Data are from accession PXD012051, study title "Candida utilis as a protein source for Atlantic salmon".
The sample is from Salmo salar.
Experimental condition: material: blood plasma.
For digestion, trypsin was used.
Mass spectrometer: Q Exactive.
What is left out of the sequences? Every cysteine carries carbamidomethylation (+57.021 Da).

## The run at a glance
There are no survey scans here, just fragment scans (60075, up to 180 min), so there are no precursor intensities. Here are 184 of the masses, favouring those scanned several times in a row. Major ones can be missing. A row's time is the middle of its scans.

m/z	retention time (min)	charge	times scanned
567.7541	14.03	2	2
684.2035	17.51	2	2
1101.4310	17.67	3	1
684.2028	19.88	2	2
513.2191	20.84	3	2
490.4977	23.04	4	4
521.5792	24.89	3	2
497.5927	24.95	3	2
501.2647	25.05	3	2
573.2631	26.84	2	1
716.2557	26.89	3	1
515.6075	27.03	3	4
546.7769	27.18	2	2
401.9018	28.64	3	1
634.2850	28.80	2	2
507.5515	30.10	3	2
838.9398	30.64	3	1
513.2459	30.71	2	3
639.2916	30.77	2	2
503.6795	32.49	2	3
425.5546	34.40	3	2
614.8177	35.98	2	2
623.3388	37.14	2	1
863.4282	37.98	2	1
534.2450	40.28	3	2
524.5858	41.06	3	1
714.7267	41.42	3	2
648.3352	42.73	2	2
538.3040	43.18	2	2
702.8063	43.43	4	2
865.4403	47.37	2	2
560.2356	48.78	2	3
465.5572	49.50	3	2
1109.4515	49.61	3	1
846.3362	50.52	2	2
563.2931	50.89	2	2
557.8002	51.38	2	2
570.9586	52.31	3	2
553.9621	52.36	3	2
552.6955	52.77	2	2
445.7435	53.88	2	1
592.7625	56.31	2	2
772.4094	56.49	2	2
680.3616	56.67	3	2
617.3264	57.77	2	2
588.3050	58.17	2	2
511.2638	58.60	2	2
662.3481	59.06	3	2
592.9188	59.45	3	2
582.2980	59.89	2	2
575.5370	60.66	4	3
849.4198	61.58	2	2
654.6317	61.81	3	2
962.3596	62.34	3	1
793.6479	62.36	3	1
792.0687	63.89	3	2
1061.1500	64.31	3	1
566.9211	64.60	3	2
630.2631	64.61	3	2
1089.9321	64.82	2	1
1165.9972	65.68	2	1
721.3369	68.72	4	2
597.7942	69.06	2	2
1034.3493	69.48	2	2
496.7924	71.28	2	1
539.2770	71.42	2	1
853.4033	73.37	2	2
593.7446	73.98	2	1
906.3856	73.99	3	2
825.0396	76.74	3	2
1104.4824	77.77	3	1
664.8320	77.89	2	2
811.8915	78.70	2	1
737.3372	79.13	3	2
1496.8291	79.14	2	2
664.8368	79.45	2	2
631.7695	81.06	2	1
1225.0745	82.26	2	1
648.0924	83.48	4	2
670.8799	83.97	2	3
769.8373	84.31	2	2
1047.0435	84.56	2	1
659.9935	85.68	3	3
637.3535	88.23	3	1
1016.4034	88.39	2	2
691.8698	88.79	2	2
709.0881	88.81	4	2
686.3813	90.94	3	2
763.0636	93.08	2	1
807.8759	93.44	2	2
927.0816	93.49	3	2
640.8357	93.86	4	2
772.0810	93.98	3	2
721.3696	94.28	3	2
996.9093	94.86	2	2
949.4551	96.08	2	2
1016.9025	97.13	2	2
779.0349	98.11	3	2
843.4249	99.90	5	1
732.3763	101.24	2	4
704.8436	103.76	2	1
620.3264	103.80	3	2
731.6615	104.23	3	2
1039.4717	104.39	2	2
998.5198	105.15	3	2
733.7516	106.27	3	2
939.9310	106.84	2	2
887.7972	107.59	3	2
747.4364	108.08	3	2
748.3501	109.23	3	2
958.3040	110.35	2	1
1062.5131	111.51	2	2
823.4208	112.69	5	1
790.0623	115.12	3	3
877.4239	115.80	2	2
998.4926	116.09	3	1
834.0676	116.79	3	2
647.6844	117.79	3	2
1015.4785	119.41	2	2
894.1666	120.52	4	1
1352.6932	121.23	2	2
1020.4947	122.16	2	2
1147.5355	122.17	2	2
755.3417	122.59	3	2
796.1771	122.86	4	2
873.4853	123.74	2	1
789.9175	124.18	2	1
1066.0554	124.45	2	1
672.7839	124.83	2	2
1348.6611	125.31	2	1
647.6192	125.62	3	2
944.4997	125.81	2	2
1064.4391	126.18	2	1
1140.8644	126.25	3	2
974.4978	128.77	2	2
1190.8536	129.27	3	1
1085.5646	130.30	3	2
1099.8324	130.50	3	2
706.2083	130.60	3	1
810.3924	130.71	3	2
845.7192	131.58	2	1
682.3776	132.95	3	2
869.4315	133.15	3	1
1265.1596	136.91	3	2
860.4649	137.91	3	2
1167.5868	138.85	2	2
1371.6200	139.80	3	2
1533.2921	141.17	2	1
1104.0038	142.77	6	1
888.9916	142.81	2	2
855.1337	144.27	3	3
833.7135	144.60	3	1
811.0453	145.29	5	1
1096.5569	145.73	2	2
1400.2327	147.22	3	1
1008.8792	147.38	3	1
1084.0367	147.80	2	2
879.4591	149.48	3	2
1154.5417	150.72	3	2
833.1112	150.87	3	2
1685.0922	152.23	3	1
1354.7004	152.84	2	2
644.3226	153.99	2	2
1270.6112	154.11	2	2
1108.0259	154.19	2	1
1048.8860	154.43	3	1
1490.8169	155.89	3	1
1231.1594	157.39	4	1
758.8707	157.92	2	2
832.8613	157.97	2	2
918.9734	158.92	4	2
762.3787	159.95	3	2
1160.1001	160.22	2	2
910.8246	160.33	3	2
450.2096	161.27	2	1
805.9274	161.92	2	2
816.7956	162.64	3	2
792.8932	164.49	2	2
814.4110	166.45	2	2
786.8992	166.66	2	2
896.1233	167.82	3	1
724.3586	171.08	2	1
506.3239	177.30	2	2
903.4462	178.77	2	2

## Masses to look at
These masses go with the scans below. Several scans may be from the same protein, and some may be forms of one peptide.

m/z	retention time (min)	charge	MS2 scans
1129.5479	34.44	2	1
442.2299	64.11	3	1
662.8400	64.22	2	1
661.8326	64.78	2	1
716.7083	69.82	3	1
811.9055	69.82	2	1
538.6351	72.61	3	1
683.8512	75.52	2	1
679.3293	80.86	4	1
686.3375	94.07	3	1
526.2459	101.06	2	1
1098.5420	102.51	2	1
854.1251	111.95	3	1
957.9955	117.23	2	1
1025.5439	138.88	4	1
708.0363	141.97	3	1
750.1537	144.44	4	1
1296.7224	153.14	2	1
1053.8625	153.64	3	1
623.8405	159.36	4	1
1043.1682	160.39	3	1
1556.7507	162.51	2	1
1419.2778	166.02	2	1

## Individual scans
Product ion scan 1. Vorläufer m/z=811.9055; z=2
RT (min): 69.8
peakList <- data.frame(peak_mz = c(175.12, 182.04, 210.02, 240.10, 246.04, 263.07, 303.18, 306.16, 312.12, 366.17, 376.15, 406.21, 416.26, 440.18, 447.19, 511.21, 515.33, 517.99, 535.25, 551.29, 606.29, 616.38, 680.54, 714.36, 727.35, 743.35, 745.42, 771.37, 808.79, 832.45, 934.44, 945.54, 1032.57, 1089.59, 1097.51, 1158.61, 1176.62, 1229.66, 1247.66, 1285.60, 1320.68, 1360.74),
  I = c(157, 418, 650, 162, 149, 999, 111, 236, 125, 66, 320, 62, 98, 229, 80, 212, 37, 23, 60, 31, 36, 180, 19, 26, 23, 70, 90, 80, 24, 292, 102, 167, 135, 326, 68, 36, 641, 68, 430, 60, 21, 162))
Ions assigned:
175.12 → y1
303.18 → y2
416.26 → y3
515.33 → y4
616.38 → y5
745.42 → y6
832.45 → y7
945.54 → y8
1032.57 → y9
1089.59 → y10
1176.62 → y11
1247.66 → y12
1360.74 → y13
263.07 → b2
376.15 → b3
447.19 → b4
1158.61 → y11-H2O
Match: DM[Oxidation]IASGSLSETVIQR [99%]

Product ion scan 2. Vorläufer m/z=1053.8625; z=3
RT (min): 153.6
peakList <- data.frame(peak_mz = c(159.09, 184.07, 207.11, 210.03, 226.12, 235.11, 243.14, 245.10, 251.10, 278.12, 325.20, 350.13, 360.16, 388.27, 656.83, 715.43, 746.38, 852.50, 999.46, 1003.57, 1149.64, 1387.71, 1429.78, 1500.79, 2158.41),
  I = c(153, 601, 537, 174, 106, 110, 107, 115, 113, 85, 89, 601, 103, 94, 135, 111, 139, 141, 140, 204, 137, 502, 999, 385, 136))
Ions assigned:
715.43 → y6
852.50 → y7
1387.71 → y12
1500.79 → y13
1149.64 → y20++
235.11 → b2
350.13 → b3
207.11 → a2
243.14 → internal NK
278.12 → internal YN
Match: SFDYNAYVDEVNKIIAEYTAHVNELIK with an M+1 precursor [85%]

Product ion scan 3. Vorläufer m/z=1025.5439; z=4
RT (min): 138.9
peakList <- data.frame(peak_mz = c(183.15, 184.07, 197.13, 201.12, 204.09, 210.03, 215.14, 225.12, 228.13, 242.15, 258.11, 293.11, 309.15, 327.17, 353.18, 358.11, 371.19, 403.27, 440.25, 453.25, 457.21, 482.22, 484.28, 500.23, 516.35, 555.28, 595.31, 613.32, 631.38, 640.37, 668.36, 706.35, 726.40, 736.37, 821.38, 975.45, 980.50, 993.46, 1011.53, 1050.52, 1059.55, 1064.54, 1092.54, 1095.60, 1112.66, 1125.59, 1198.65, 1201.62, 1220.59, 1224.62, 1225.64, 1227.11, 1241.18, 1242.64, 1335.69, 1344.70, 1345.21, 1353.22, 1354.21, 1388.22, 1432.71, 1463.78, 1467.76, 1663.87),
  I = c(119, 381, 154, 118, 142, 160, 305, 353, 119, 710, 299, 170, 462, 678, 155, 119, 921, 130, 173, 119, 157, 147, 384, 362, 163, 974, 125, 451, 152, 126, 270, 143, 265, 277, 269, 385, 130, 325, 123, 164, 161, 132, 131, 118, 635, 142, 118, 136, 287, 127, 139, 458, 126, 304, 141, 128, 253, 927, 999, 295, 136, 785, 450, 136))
Ions assigned:
403.27 → y3
516.35 → y4
631.38 → y5
980.50 → y8
1463.78 → y13
1663.87 → y15
1059.55 → y19++
1353.22 → y24++
242.15 → b2
371.19 → b3
484.28 → b4
613.32 → b5
726.40 → b6
1344.70 → y24-NH3++
225.12 → b2-NH3
353.18 → b3-H2O
595.31 → b5-H2O
309.15 → internal PTQ-H2O
327.17 → internal PTQ
440.25 → internal IPTQ
500.23 → internal QEIE
555.28 → internal PTQLD
668.36 → internal PTQLDI
Match: IQEIEIPTQLDIPEFTILGFHTVPATTISFDDIKQK with an M+1 precursor [60%]; else IQEIEIPTQ[Deamidated]LDIPEFTILGFHTVPATTISFDDIKQK [30%]
The extra dalton could be deamidation or an isotope peak.

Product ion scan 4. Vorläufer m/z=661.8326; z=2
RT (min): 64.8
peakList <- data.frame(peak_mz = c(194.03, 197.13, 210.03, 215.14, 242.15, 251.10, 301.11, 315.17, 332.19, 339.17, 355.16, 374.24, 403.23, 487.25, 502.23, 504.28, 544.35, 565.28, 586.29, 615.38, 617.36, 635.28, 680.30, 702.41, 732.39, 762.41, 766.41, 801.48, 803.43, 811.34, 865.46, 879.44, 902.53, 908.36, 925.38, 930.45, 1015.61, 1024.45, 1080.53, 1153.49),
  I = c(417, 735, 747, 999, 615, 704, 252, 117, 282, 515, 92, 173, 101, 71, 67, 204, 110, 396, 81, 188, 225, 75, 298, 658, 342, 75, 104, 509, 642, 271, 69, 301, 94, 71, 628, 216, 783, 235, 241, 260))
Ions assigned:
332.19 → y3
403.23 → y4
504.28 → y5
617.36 → y6
732.39 → y7
803.43 → y8
1080.53 → y10
315.17 → y3-NH3
487.25 → y5-NH3
339.17 → b3-H2O
502.23 → b4-H2O
215.14 → a2
Match: EINYADLTANAK [99%]

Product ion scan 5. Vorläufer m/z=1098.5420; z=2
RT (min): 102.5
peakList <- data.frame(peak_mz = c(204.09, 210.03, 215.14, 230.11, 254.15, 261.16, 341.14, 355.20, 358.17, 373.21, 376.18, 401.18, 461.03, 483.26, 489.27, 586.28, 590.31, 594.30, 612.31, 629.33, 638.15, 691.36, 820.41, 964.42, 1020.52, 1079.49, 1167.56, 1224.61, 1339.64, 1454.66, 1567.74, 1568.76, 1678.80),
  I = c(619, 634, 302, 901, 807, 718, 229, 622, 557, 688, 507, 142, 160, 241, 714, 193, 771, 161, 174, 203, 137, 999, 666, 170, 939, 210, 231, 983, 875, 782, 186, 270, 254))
Ions assigned:
261.16 → y2
376.18 → y3
489.27 → y4
590.31 → y5
691.36 → y6
820.41 → y7
1020.52 → y9
1224.61 → y11
1339.64 → y12
1454.66 → y13
1567.74 → y14
373.21 → b4
629.33 → b6
358.17 → y3-H2O
1678.80 → y15-NH3
254.15 → b3-H2O
355.20 → b4-H2O
483.26 → b5-H2O
612.31 → b6-NH3
215.14 → internal IT
230.11 → internal TQ
Match: ASITQQLDN[Deamidated]GFSLETTLDNK [99%]

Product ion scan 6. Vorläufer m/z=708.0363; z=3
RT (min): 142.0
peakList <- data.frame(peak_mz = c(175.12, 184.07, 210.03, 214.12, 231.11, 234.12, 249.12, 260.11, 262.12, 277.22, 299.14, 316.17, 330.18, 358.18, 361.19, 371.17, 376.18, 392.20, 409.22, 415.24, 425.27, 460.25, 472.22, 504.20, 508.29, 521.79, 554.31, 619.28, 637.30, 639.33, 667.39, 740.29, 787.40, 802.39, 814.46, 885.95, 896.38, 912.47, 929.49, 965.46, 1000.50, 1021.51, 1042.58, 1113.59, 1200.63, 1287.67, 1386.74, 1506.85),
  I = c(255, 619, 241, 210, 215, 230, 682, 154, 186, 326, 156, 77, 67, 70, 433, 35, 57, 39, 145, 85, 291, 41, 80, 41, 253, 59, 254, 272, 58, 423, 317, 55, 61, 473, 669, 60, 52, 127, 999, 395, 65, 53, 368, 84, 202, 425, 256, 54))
Ions assigned:
175.12 → y1
425.27 → y3
554.31 → y4
667.39 → y5
814.46 → y6
929.49 → y7
1042.58 → y8
521.79 → y8++
1113.59 → y9
1200.63 → y10
1287.67 → y11
1386.74 → y12
376.18 → b3
637.30 → b5
912.47 → y7-NH3
358.18 → b3-H2O
472.22 → b4-H2O
619.28 → b5-H2O
249.12 → a2
214.12 → internal VN
234.12 → internal NF-CO
262.12 → internal NF
361.19 → internal FVN
Match: EFVNFVVSSALN[Deamidated]FIEHLR [99%]

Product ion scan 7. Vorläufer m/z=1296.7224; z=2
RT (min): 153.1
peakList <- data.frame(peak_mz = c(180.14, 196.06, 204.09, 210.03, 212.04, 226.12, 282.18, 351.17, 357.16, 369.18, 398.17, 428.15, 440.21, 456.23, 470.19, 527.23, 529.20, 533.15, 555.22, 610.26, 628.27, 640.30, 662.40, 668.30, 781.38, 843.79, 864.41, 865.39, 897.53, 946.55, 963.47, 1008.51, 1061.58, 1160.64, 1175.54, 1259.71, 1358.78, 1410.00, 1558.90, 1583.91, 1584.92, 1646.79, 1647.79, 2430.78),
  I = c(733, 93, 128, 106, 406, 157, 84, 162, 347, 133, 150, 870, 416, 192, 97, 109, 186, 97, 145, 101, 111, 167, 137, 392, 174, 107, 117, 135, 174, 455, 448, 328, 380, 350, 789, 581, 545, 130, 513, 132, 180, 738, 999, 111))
Ions assigned:
897.53 → y8
1583.91 → y14
555.22 → b5
668.30 → b6
781.38 → b7
1008.51 → b9
640.30 → a6
1584.92 → y14 13C
Match: NTDSHLINLPFLESLPAILENIK with an M+1 precursor [60%]

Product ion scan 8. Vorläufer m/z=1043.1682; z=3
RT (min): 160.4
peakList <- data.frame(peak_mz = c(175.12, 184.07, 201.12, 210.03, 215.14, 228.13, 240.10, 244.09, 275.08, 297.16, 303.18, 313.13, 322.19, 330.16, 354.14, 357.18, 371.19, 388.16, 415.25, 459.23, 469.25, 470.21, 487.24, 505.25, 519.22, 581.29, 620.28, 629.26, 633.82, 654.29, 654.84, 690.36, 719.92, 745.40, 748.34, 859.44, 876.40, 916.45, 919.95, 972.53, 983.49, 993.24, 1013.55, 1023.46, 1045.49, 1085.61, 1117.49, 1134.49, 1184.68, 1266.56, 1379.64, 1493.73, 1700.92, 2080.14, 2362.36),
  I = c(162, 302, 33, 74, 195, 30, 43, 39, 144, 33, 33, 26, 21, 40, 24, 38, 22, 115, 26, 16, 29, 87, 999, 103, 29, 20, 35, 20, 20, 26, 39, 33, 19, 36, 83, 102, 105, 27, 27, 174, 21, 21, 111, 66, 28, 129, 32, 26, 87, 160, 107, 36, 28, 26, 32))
Ions assigned:
175.12 → y1
303.18 → y2
505.25 → y3
620.28 → y4
748.34 → y5
876.40 → y6
1023.46 → y7
1266.56 → y9
1379.64 → y10
275.08 → b2
388.16 → b3
916.45 → b8
1045.49 → b9
487.24 → y3-H2O
1134.49 → y8-NH3
357.18 → internal NLE
371.19 → internal EQL
415.25 → internal ITSL
519.22 → internal DQFQ
Match: NCITSLNLEAYVEQLIDQFQQDW[Oxidation]QR [90%]

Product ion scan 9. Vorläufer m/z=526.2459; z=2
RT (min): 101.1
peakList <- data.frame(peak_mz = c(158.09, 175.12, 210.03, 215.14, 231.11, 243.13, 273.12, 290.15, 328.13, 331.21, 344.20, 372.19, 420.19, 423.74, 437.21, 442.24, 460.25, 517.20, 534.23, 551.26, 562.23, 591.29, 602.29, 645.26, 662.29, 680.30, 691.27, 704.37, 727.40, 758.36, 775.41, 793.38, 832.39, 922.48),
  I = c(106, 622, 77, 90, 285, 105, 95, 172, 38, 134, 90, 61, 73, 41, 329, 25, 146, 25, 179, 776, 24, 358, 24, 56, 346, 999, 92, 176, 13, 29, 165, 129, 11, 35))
Ions assigned:
175.12 → y1
290.15 → y2
437.21 → y3
551.26 → y4
680.30 → y5
793.38 → y6
372.19 → b3
158.09 → y1-NH3
273.12 → y2-NH3
420.19 → y3-NH3
534.23 → y4-NH3
662.29 → y5-H2O
231.11 → a2
344.20 → a3
215.14 → internal IE-CO
243.13 → internal IE
Match: [Gln->pyro-Glu]-QFIENFDR [99%]

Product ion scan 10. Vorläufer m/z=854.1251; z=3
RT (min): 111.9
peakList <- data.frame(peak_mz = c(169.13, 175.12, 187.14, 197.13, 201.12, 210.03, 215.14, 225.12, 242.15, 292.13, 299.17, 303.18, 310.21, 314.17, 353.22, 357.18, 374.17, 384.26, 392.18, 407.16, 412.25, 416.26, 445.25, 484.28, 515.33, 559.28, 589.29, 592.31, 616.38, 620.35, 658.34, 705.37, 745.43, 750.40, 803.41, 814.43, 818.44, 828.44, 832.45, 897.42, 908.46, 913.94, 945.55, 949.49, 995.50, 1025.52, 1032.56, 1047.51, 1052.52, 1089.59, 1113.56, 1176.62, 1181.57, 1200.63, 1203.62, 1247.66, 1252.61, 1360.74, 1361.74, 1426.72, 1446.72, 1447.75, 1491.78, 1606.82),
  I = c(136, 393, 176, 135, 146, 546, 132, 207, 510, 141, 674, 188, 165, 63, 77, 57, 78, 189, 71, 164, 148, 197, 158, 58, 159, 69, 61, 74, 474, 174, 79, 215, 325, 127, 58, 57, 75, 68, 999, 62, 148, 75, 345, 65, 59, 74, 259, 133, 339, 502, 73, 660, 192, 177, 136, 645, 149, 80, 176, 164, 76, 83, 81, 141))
Relative to scan 1, this peptide measures about 937.56 Da heavier. Shared peaks include that scan's y6, y7, y8, y9, y10, y11, y12 and y13. Moved by the same mass: scan 1's b2 to 1200.63 (b11 here).
Ions assigned:
175.12 → y1
303.18 → y2
416.26 → y3
515.33 → y4
616.38 → y5
745.43 → y6
832.45 → y7
945.55 → y8
1032.56 → y9
1089.59 → y10
1176.62 → y11
1247.66 → y12
1360.74 → y13
1491.78 → y14
1606.82 → y15
1025.52 → y19++
242.15 → b2
299.17 → b3
412.25 → b4
1200.63 → b11
225.12 → b2-NH3
592.31 → b11-NH3++
384.26 → a4
201.12 → internal VT
314.17 → internal VDV
Match: IQGIVDVTKDMIASGSLSETVIQR [99%]

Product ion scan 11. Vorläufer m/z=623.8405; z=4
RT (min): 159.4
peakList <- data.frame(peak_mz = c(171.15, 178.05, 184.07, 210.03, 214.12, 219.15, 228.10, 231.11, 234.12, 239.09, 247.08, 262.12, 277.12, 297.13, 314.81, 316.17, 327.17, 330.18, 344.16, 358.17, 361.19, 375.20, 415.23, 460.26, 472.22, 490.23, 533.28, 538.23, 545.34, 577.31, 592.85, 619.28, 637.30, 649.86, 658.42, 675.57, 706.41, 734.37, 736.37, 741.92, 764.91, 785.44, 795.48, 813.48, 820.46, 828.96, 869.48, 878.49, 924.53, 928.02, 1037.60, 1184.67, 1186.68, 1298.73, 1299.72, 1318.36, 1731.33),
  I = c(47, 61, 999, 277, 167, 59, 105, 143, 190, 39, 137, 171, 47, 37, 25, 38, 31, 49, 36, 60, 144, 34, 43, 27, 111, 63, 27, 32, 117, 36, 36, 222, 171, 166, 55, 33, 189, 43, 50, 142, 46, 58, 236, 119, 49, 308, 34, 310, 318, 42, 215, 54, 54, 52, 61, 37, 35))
Ions assigned:
545.34 → y4
658.42 → y5
795.48 → y6
924.53 → y7
1037.60 → y8
1184.67 → y9
592.85 → y9++
1298.73 → y10
649.86 → y10++
706.41 → y11++
741.92 → y12++
785.44 → y13++
828.96 → y14++
878.49 → y15++
928.02 → y16++
277.12 → b2
490.23 → b4
637.30 → b5
736.37 → b6
869.48 → y15-H2O++
358.17 → b3-H2O
472.22 → b4-H2O
619.28 → b5-H2O
214.12 → internal VN
234.12 → internal NF-CO
262.12 → internal NF
361.19 → internal FVN
375.20 → internal LNF
Match: EFVNFVVSSALNFIEHLREIK with an M+1 precursor [99%]

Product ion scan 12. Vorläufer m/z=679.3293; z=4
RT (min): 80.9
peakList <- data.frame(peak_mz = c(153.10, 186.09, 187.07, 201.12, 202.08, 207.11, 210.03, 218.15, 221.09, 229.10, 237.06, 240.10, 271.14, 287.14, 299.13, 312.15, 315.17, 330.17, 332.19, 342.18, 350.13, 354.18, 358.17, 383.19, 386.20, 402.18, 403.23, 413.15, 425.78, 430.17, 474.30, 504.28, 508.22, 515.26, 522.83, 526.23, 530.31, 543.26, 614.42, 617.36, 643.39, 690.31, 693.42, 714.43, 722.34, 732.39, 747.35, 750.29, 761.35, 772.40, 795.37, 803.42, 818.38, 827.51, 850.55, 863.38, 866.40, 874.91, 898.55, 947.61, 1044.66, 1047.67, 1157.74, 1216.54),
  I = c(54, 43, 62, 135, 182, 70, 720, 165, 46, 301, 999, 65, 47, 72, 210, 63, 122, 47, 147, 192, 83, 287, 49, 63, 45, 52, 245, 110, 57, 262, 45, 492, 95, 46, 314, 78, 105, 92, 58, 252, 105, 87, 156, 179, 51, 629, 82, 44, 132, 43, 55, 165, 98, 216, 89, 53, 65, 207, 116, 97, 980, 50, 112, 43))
Compared with scan 4, this peptide measures about 1391.64 Da heavier. The peaks in common include scan 4's y3, y4, y5, y6, y7 and y8.
Ions assigned:
218.15 → y2
332.19 → y3
403.23 → y4
504.28 → y5
617.36 → y6
732.39 → y7
803.42 → y8
750.29 → b7
863.38 → b8
761.35 → b13++
874.91 → b15++
201.12 → y2-NH3
315.17 → y3-NH3
386.20 → y4-NH3
866.40 → b15-NH3++
287.14 → internal TAN
312.15 → internal DLT-H2O
330.17 → internal DLT
350.13 → internal YGE
358.17 → internal TANA
402.18 → internal HTY
Match: AAYGEEELKHTYEINYADLTANAK [90%]

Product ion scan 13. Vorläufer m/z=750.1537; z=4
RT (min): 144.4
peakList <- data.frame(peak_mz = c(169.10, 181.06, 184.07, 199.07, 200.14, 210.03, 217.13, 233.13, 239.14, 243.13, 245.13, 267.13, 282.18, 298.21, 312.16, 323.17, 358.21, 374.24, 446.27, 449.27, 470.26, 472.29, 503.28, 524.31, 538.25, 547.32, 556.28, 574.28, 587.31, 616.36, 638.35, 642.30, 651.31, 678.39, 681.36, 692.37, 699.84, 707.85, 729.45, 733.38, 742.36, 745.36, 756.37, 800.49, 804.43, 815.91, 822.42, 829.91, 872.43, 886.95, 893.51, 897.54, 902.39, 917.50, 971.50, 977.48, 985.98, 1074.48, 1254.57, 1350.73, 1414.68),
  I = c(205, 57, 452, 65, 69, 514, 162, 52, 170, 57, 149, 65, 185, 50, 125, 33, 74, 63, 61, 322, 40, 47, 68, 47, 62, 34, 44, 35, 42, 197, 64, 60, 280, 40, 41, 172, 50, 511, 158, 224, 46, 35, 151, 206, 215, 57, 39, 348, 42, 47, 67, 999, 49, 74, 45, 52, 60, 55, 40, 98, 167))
Ions assigned:
374.24 → y3
503.28 → y4
616.36 → y5
729.45 → y6
800.49 → y7
897.54 → y8
449.27 → y8++
1074.48 → b9
651.31 → b11++
1414.68 → b12
707.85 → b12++
756.37 → b13++
829.91 → b14++
733.38 → b19+++
642.30 → b11-H2O++
985.98 → b17-NH3++
169.10 → internal PA
217.13 → internal PF-CO
243.13 → internal LE
245.13 → internal PF
282.18 → internal LPA
298.21 → internal AIL
358.21 → internal LPF
524.31 → internal PAILE
574.28 → internal PFLES
638.35 → internal PAILEN
Match: YDKNTDSHLINLPFLESLPAILENIK [90%]

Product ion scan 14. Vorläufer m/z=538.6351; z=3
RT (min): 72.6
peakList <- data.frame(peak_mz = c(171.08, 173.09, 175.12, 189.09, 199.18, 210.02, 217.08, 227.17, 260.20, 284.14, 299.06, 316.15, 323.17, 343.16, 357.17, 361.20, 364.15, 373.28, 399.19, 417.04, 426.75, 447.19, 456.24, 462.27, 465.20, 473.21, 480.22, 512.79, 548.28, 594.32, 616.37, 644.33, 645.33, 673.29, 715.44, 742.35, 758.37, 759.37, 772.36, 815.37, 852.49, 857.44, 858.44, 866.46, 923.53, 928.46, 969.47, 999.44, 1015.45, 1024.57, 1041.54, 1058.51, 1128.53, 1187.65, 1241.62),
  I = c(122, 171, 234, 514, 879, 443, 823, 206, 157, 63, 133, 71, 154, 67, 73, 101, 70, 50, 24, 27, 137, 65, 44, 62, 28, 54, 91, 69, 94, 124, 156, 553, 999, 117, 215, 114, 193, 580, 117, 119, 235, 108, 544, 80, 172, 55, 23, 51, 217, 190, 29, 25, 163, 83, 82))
Ions assigned:
260.20 → y2
373.28 → y3
616.37 → y5
715.44 → y6
852.49 → y7
426.75 → y7++
923.53 → y8
462.27 → y8++
1024.57 → y9
512.79 → y9++
1187.65 → y10
594.32 → y10++
227.17 → b2
1241.62 → b11
548.28 → b10-NH3++
199.18 → a2
343.16 → internal VNE
357.17 → internal NEL
364.15 → internal AEY
456.24 → internal VNEL
465.20 → internal AEYT
473.21 → internal YTAH
480.22 → internal HVNE
Match: IIAEYTAHVNELIK [99%]
Looks chimeric with: SEVNPWWR (2+), giving y1 175.12, b2 217.08, b3 316.15, y2 361.20, y4 644.33, y5 758.37, y6 857.44

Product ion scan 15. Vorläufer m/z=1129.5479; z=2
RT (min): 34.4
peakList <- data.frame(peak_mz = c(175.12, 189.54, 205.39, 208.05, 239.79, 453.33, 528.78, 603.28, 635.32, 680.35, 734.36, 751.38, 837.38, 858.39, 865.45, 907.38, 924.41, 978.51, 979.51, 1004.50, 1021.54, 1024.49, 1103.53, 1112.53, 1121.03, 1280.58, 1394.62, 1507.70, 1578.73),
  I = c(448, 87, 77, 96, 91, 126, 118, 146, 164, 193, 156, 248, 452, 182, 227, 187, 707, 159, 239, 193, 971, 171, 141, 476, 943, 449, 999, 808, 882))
Ions assigned:
175.12 → y1
603.28 → y5
837.38 → y7
924.41 → y8
1280.58 → y11
1394.62 → y12
1507.70 → y13
1578.73 → y14
858.39 → y15++
680.35 → b6
751.38 → b7
978.51 → b9
907.38 → y8-NH3
734.36 → b7-NH3
1121.03 → precursor-NH3++
Match: SKVNNHALNQEVSAYNNAER [90%]

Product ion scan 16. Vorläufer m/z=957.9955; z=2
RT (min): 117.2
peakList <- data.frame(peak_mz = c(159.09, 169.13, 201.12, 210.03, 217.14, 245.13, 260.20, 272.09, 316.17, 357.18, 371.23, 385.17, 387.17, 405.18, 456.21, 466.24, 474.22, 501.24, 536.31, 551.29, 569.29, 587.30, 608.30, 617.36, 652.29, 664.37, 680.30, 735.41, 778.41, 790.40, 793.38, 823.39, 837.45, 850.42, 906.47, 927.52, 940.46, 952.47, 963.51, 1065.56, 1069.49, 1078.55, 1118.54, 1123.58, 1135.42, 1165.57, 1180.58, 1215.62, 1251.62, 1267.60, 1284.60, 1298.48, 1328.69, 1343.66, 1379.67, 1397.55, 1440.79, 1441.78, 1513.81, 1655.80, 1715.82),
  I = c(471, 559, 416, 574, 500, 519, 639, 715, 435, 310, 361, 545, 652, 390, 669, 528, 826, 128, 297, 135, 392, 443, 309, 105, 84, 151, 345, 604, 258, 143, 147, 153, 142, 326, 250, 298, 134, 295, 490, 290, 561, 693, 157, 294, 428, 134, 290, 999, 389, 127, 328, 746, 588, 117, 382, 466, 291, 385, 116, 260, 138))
Ions assigned:
260.20 → y2
536.31 → y4
664.37 → y5
735.41 → y6
850.42 → y7
963.51 → y8
1078.55 → y9
1215.62 → y10
608.30 → y10++
1328.69 → y11
1441.78 → y12
474.22 → b5
587.30 → b6
837.45 → b8
952.47 → b9
1065.56 → b10
1180.58 → b11
1251.62 → b12
1379.67 → b13
1655.80 → b15
371.23 → y3-H2O
272.09 → b3-H2O
385.17 → b4-H2O
456.21 → b5-H2O
569.29 → b6-H2O
201.12 → internal SI
387.17 → internal QFE-H2O
405.18 → internal QFE
Match: DSSIALLHDIDAQFEIK [99%]

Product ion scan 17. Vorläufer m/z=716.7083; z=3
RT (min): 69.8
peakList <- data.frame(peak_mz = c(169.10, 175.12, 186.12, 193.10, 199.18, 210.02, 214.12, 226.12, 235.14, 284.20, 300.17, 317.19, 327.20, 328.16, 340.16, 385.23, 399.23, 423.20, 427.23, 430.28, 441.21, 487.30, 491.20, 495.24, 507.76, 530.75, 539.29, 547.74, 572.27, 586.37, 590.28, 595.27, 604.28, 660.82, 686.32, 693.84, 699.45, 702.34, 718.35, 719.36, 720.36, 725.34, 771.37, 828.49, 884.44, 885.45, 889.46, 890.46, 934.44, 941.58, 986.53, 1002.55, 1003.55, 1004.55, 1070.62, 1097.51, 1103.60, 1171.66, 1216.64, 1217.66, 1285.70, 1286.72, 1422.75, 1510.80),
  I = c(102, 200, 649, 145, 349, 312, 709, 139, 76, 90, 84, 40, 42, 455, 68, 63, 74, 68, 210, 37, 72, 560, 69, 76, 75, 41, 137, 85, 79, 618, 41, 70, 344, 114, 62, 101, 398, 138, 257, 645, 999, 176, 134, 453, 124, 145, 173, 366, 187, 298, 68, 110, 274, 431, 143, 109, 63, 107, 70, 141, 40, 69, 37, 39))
Ions assigned:
175.12 → y1
317.19 → y3
430.28 → y4
487.30 → y5
586.37 → y6
699.45 → y7
828.49 → y8
941.58 → y9
1070.62 → y10
1171.66 → y11
1285.70 → y12
1422.75 → y13
284.20 → b3
604.28 → b11++
660.82 → b12++
725.34 → b13++
300.17 → y3-NH3
530.75 → b10-H2O++
595.27 → b11-H2O++
199.18 → a2
Match: LLGAHM[Oxidation]SHNTELEIVGLAAR [90%]

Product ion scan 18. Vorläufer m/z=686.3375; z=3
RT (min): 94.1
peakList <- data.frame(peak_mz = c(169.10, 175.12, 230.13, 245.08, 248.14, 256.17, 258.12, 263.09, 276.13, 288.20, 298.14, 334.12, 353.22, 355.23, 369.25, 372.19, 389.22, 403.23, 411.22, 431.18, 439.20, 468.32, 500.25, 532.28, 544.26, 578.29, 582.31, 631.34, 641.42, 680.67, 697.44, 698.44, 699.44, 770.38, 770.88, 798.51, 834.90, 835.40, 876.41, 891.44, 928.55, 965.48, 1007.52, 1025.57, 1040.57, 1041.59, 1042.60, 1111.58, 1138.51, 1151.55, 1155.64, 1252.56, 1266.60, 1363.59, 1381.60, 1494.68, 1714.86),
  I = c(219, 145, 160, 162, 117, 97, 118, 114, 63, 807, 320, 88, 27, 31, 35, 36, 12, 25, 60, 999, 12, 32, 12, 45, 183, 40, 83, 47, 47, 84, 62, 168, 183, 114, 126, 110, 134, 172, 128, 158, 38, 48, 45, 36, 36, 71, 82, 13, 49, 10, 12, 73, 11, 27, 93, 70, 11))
Ions assigned:
175.12 → y1
288.20 → y2
403.23 → y3
532.28 → y4
631.34 → y5
1007.52 → y8
582.31 → y9++
770.38 → y12++
834.90 → y13++
891.44 → y14++
276.13 → b2
389.22 → b3
1151.55 → b9
258.12 → b2-H2O
372.19 → b3-NH3
500.25 → b4-H2O
876.41 → b14-H2O++
248.14 → a2
680.67 → precursor-NH3+++
770.88 → y12++ 13C
835.40 → y13++ 13C
Match: QFIENFDRTQFVEDLR [90%]

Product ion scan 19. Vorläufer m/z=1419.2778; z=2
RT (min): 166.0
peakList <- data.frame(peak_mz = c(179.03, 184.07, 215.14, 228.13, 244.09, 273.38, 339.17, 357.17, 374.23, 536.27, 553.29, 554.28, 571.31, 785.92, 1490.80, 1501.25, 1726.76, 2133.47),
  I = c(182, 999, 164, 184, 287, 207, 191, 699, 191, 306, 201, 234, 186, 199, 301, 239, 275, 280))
Ions assigned:
374.23 → y3
1490.80 → y13
244.09 → b2
357.17 → b3
571.31 → b5
339.17 → b3-H2O
553.29 → b5-H2O
554.28 → b5-NH3
228.13 → internal QV
Match: QDLITLTQVYAVSLEDLEAFLVNLK with an M+2 precursor [60%]

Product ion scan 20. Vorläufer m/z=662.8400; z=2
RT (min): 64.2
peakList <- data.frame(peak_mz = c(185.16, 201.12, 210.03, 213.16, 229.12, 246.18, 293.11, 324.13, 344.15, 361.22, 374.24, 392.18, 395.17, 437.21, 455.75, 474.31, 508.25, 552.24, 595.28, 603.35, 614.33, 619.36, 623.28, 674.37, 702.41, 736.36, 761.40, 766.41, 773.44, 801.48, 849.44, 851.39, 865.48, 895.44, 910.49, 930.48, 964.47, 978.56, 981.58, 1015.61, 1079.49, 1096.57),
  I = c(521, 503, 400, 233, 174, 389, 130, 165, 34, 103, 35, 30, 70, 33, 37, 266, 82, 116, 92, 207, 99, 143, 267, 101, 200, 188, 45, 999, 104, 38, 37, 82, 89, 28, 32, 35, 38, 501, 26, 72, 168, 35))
Ions assigned:
246.18 → y2
702.41 → y6
773.44 → y7
910.49 → y8
455.75 → y8++
1096.57 → y10
229.12 → b2
552.24 → b5
623.28 → b6
736.36 → b7
849.44 → b8
964.47 → b9
1079.49 → b10
201.12 → a2
595.28 → a6
324.13 → internal ADH
344.15 → internal LN[Deamidated]D
395.17 → internal ADHA
437.21 → internal IADH
Match: DIADHAILN[Deamidated]DVK [98%]

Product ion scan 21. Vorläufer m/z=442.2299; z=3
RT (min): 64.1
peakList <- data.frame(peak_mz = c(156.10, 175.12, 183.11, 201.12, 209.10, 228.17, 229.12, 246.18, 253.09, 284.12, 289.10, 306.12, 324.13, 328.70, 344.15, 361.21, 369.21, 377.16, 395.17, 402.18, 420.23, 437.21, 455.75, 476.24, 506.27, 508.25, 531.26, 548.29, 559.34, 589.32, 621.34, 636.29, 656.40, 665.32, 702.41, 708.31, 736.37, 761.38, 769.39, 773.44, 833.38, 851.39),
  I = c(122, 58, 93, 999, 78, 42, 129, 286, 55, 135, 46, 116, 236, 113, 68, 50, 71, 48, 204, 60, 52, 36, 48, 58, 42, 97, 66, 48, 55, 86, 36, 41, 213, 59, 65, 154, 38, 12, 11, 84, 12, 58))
The same neutral mass as scan 20, in a different charge state and at about the same time. Shared peaks include that scan's b2, y2, y6, y7 and y8++.
Ions assigned:
246.18 → y2
361.21 → y3
476.24 → y4
589.32 → y5
702.41 → y6
773.44 → y7
455.75 → y8++
229.12 → b2
228.17 → y2-H2O
201.12 → a2
209.10 → internal HA
253.09 → internal DH
324.13 → internal ADH
344.15 → internal LN[Deamidated]D
395.17 → internal ADHA
437.21 → internal IADH
Match: DIADHAILN[Deamidated]DVK [99%]

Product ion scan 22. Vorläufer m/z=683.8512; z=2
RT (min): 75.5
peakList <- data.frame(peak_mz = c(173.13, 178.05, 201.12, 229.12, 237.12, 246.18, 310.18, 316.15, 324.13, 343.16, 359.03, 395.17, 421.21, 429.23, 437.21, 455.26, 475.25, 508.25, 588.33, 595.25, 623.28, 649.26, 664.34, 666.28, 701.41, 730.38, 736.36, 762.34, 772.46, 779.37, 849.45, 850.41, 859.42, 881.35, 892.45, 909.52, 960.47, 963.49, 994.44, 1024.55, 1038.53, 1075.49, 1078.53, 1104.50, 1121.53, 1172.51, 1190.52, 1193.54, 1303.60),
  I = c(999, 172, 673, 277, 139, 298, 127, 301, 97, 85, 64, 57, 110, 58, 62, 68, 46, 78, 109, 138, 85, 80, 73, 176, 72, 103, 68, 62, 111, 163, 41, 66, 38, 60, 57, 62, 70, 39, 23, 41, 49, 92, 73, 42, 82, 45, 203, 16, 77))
Ions assigned:
246.18 → y2
475.25 → y4
588.33 → y5
701.41 → y6
772.46 → y7
909.52 → y8
455.26 → y8++
1024.55 → y9
343.16 → b3
595.25 → b5
666.28 → b6
779.37 → b7
892.45 → b8
1121.53 → b10
1104.50 → b10-NH3
324.13 → internal ADH
395.17 → internal ADHA
437.21 → internal IADH
Match: [Carbamyl]-DIADHAILNDVK [40%]

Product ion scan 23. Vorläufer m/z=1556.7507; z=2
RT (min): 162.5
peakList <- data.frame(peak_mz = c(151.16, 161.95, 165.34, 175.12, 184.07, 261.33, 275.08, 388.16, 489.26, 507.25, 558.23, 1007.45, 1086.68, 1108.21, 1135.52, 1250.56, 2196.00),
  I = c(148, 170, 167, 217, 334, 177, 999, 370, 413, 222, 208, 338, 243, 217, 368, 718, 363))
Ions assigned:
175.12 → y1
489.26 → y3
1007.45 → y7
1135.52 → y8
1250.56 → y9
2196.00 → y17
275.08 → b2
388.16 → b3
558.23 → b5-H2O
Match: NCITSLNLEAYVEQLIDQFQQDWQR with an M+1 precursor [90%]

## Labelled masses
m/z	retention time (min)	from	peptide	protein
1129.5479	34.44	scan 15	SKVNNHALNQEVSAYNNAER	apobb.1
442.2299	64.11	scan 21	DIADHAILN[Deamidated]DVK	apobb.1
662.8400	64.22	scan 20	DIADHAILN[Deamidated]DVK	apobb.1
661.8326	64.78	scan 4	EINYADLTANAK	apobb.1
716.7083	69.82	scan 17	LLGAHM[Oxidation]SHNTELEIVGLAAR	apobb.1
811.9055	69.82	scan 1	DM[Oxidation]IASGSLSETVIQR	apobb.1
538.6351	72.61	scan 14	IIAEYTAHVNELIK	apobb.1
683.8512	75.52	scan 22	[Carbamyl]-DIADHAILNDVK (only a guess)	apobb.1, if the peptide is right
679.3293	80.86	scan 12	AAYGEEELKHTYEINYADLTANAK	apobb.1
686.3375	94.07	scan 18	QFIENFDRTQFVEDLR	apobb.1
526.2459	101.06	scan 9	[Gln->pyro-Glu]-QFIENFDR	apobb.1
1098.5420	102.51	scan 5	ASITQQLDN[Deamidated]GFSLETTLDNK	apobb.1
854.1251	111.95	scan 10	IQGIVDVTKDMIASGSLSETVIQR	apobb.1
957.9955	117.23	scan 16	DSSIALLHDIDAQFEIK	apobb.1
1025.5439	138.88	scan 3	IQEIEIPTQLDIPEFTILGFHTVPATTISFDDIKQK with an M+1 precursor (uncertain)	apobb.1
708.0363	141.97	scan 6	EFVNFVVSSALN[Deamidated]FIEHLR	apobb.1
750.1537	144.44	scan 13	YDKNTDSHLINLPFLESLPAILENIK	apobb.1
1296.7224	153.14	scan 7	NTDSHLINLPFLESLPAILENIK with an M+1 precursor (uncertain)	apobb.1, if the peptide is right
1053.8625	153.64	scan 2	SFDYNAYVDEVNKIIAEYTAHVNELIK with an M+1 precursor	apobb.1
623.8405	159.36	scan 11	EFVNFVVSSALNFIEHLREIK with an M+1 precursor	apobb.1
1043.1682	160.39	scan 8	NCITSLNLEAYVEQLIDQFQQDW[Oxidation]QR	apobb.1
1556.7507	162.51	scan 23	NCITSLNLEAYVEQLIDQFQQDWQR with an M+1 precursor	apobb.1
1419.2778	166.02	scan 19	QDLITLTQVYAVSLEDLEAFLVNLK with an M+2 precursor (uncertain)	apobb.1, if the peptide is right

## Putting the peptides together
- Scans 1, 2, 3, 4, 5, 6, 8, 9, 10, 11, 12, 13, 14, 15, 16, 17, 18, 20, 21 and 23: 18 peptides of Apolipoprotein B-100 isoform X1 (apobb.1, A0A1S3M8X5). These scans cover residues 1735-1758, 1765-1784, 1854-1873, 1891-1910, 1942-1967, 2053-2076, 2115-2131, 2143-2183, 2296-2322, 2335-2355, 2365-2376 and 2477-2512 of its 3630 residues. Scans 7, 19 and 22 may belong here too.